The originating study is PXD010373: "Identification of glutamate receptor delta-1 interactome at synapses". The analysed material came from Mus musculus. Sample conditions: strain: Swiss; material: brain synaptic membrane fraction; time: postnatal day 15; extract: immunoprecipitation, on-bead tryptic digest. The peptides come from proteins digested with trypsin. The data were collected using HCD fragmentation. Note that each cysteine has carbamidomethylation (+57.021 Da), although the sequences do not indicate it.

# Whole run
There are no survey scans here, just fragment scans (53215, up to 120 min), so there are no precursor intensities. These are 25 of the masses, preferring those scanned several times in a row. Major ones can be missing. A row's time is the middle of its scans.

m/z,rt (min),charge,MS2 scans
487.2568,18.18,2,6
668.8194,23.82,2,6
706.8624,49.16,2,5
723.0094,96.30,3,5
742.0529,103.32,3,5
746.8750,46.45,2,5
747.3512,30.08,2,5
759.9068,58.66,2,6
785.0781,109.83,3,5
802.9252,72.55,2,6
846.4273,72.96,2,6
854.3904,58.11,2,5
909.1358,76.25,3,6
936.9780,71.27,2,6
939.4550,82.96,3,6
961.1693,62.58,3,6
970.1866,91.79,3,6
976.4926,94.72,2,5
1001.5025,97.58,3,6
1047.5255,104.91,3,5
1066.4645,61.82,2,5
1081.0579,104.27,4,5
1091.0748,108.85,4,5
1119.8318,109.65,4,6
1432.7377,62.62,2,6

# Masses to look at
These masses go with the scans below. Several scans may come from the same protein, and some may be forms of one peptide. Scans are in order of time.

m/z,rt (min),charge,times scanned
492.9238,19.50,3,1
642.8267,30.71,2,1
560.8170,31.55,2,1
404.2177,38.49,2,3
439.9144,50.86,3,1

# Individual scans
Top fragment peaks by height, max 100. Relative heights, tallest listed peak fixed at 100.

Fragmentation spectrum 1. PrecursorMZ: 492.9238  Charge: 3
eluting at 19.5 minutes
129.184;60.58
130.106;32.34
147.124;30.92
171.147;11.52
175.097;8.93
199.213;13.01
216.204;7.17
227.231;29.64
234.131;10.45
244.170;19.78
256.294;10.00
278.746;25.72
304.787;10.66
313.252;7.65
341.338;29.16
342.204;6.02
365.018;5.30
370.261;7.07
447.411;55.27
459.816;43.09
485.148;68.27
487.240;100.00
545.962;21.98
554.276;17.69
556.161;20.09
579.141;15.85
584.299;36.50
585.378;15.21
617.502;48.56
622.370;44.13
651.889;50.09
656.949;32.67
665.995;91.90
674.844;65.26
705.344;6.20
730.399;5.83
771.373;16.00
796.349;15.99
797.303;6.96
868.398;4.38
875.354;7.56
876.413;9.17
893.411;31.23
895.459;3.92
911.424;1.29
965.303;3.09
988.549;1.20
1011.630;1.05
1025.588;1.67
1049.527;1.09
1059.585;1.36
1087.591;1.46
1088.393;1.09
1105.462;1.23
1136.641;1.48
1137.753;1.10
Best candidate: QGRDGKPGPPGEPGK
Posterior probability: 0.60
Alternatives: nothing close
Protein: Collagen, type XXII, alpha 1 (Col22a1, E9Q7P1), if the peptide is right
Fragment annotation:
mz,ion
487.240,y5
584.299,y6
674.844,y14++
876.413,b9-NH3

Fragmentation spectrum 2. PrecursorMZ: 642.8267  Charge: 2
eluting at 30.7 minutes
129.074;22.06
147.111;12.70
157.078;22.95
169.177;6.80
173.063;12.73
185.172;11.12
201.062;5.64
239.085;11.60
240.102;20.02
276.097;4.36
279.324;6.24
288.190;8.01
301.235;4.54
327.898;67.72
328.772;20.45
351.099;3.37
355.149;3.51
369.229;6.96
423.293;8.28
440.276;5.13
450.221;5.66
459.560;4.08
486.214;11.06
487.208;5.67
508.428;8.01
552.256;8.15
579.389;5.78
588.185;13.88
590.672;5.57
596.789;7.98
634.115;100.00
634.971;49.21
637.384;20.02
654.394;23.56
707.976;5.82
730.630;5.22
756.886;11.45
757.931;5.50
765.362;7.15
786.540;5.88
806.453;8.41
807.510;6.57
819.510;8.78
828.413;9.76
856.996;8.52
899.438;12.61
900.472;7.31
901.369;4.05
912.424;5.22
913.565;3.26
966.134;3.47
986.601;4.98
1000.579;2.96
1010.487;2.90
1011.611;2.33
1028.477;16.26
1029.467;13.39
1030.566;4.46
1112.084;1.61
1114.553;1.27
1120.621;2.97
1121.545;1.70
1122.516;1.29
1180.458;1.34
Best candidate: QKEAYLEFEK
Posterior probability: 0.90
Alternatives: nothing close
Protein: PH and SEC7 domain-containing protein 1 (Psd, Q5DTT2)
Fragment annotation:
mz,ion
147.111,y1
450.221,y7++
552.256,y4
828.413,y6
899.438,y7
1028.477,y8
1029.467,y8 M+1

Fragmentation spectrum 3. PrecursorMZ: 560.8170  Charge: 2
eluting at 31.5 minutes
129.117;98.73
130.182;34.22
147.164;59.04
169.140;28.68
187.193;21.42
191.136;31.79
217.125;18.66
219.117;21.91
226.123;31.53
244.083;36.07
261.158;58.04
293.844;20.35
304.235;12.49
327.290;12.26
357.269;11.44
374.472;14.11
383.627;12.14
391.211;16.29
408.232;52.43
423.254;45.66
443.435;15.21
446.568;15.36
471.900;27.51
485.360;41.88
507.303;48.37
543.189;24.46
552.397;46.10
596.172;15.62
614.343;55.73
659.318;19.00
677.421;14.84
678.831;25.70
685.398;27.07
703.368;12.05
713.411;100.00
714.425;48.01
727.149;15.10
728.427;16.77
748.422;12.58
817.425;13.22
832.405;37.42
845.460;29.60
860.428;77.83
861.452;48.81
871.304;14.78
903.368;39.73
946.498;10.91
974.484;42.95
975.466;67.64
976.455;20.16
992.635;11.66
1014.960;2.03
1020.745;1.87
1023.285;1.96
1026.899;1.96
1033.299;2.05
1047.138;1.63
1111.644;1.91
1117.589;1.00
Best candidate: FRNPVVFNK
Posterior probability: 0.99
Alternatives: nothing close
Protein: EH domain-binding protein 1 (Ehbp1, Q69ZW3)
Fragment annotation:
mz,ion
129.117,imm R
261.158,y2
391.211,y3-NH3
408.232,y3
507.303,y4
614.343,b5
713.411,b6
714.425,b6 M+1
817.425,y7
974.484,b8

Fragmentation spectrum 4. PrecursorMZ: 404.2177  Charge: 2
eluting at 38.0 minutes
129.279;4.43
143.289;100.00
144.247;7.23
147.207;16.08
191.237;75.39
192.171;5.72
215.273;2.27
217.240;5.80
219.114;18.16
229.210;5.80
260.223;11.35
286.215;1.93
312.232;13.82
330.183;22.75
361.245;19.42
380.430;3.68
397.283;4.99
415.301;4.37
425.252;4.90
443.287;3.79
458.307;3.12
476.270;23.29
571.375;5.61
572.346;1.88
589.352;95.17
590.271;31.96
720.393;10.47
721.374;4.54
Best candidate: SMLDTIK
Posterior probability: 0.99
Alternatives: nothing close
Protein: Glutamate receptor ionotropic, delta-1 (Grid1, Q61627)
Fragment annotation:
mz,ion
361.245,y3
476.270,y4
572.346,y5-NH3
589.352,y5
720.393,y6

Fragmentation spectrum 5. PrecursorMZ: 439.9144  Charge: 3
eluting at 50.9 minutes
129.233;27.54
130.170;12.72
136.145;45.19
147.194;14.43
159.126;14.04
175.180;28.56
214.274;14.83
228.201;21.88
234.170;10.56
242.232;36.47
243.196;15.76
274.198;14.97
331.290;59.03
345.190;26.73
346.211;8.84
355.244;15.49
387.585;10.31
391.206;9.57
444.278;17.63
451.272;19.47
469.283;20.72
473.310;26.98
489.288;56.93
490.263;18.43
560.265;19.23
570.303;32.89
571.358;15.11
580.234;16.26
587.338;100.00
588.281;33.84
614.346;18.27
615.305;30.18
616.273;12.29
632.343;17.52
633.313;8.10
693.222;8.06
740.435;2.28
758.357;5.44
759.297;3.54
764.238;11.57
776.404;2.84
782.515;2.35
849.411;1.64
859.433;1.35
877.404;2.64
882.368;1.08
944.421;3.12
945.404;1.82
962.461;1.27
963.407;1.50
Best candidate: QILNYVNQAVR
Posterior probability: 0.99
Alternatives: nothing close
Protein: Rho guanine nucleotide exchange factor 12 (Arhgef12, Q8R4H2)
Fragment annotation:
mz,ion
274.198,y2
355.244,b3
391.206,LNY internal
451.272,b4-H2O
469.283,b4
473.310,y4
570.303,y5-NH3
587.338,y5
614.346,b5-H2O
615.305,b5-NH3
632.343,b5

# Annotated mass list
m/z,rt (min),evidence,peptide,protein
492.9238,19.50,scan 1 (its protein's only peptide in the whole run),QGRDGKPGPPGEPGK (uncertain),"Col22a1, if the peptide is right (rests on one peptide)"
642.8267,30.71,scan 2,QKEAYLEFEK,Psd
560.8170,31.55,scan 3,FRNPVVFNK,Ehbp1
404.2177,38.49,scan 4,SMLDTIK,Grid1
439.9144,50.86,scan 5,QILNYVNQAVR,Arhgef12